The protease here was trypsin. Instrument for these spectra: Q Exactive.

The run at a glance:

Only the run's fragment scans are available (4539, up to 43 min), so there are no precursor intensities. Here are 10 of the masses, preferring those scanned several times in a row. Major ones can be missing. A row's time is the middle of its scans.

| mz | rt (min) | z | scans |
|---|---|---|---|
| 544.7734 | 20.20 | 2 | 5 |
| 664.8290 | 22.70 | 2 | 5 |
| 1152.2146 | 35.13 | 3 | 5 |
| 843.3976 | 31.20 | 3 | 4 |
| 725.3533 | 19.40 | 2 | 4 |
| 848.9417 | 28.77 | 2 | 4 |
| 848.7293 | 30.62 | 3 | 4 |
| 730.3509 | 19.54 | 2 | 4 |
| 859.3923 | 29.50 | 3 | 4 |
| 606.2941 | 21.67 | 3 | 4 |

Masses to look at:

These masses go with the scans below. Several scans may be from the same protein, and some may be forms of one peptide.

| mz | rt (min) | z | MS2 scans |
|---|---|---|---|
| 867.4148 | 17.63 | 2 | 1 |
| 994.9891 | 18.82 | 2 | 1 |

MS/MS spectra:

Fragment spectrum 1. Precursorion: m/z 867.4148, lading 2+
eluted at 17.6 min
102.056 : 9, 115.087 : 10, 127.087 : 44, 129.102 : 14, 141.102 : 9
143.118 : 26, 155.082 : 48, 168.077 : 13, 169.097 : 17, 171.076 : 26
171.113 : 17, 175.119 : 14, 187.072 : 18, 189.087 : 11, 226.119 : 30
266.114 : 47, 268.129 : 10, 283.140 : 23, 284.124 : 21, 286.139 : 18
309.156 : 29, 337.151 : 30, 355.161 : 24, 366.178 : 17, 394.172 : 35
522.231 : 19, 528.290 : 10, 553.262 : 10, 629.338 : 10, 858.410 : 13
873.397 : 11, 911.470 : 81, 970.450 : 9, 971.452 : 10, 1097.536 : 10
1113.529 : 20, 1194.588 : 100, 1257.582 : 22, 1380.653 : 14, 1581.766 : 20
ID: QGPAGEPGEPGQTGPAGAR, 0.90
Explained peaks: Imm-E at 102.056; int(GP-CO) at 127.087; int(PA-CO) at 141.102; int(GP) at 155.082; b2-H2O at 168.077; int(PA) at 169.097; y1 at 175.119; int(GE) at 187.072; int(GPA) at 226.119; b3-NH3 at 266.114; b3 at 283.140; int(GEP) at 284.124; b4-NH3 at 337.151; int(PAGE) at 355.161; b5-NH3 at 394.172; b6-H2O at 522.231; y6 at 528.290; y7 at 629.338; prec-H2O++ at 858.410; y10 at 911.470; y12 at 1097.536; y13 at 1194.588; y15 at 1380.653

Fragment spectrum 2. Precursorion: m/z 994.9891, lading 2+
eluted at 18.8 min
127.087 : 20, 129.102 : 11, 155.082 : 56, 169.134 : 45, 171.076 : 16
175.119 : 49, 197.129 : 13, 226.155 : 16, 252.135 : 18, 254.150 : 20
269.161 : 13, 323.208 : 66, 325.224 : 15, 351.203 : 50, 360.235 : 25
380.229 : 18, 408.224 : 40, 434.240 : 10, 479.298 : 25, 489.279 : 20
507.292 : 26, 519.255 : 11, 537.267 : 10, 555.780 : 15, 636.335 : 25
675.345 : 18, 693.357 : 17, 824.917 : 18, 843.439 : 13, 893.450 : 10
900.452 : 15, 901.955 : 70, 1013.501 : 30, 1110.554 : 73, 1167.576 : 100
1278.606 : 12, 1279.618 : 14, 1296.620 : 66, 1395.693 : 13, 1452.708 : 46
ID: GEPGPTGIQ(deam)GPPGPAGEEGKR, 0.60; or another sequence or form, 0.40
Explained peaks: y1 at 175.119; int(PGP) at 252.135; y3 at 360.235; y4 at 489.279; y6 at 675.345; y17++ at 824.917; y8 at 843.439; y19-NH3++ at 893.450; y9 at 900.452; y19++ at 901.955; b15-H2O at 1296.620

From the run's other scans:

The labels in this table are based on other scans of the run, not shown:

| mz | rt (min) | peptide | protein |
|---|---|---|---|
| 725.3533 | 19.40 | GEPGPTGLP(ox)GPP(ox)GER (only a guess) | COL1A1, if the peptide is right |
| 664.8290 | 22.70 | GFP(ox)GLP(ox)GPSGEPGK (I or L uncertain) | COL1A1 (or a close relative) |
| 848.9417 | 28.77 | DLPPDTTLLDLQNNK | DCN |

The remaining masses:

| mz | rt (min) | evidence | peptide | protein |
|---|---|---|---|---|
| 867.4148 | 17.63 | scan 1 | QGPAGEPGEPGQTGPAGAR | COL1A2 |
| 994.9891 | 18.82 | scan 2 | GEPGPTGIQ(deam)GPPGPAGEEGKR (uncertain) | - |
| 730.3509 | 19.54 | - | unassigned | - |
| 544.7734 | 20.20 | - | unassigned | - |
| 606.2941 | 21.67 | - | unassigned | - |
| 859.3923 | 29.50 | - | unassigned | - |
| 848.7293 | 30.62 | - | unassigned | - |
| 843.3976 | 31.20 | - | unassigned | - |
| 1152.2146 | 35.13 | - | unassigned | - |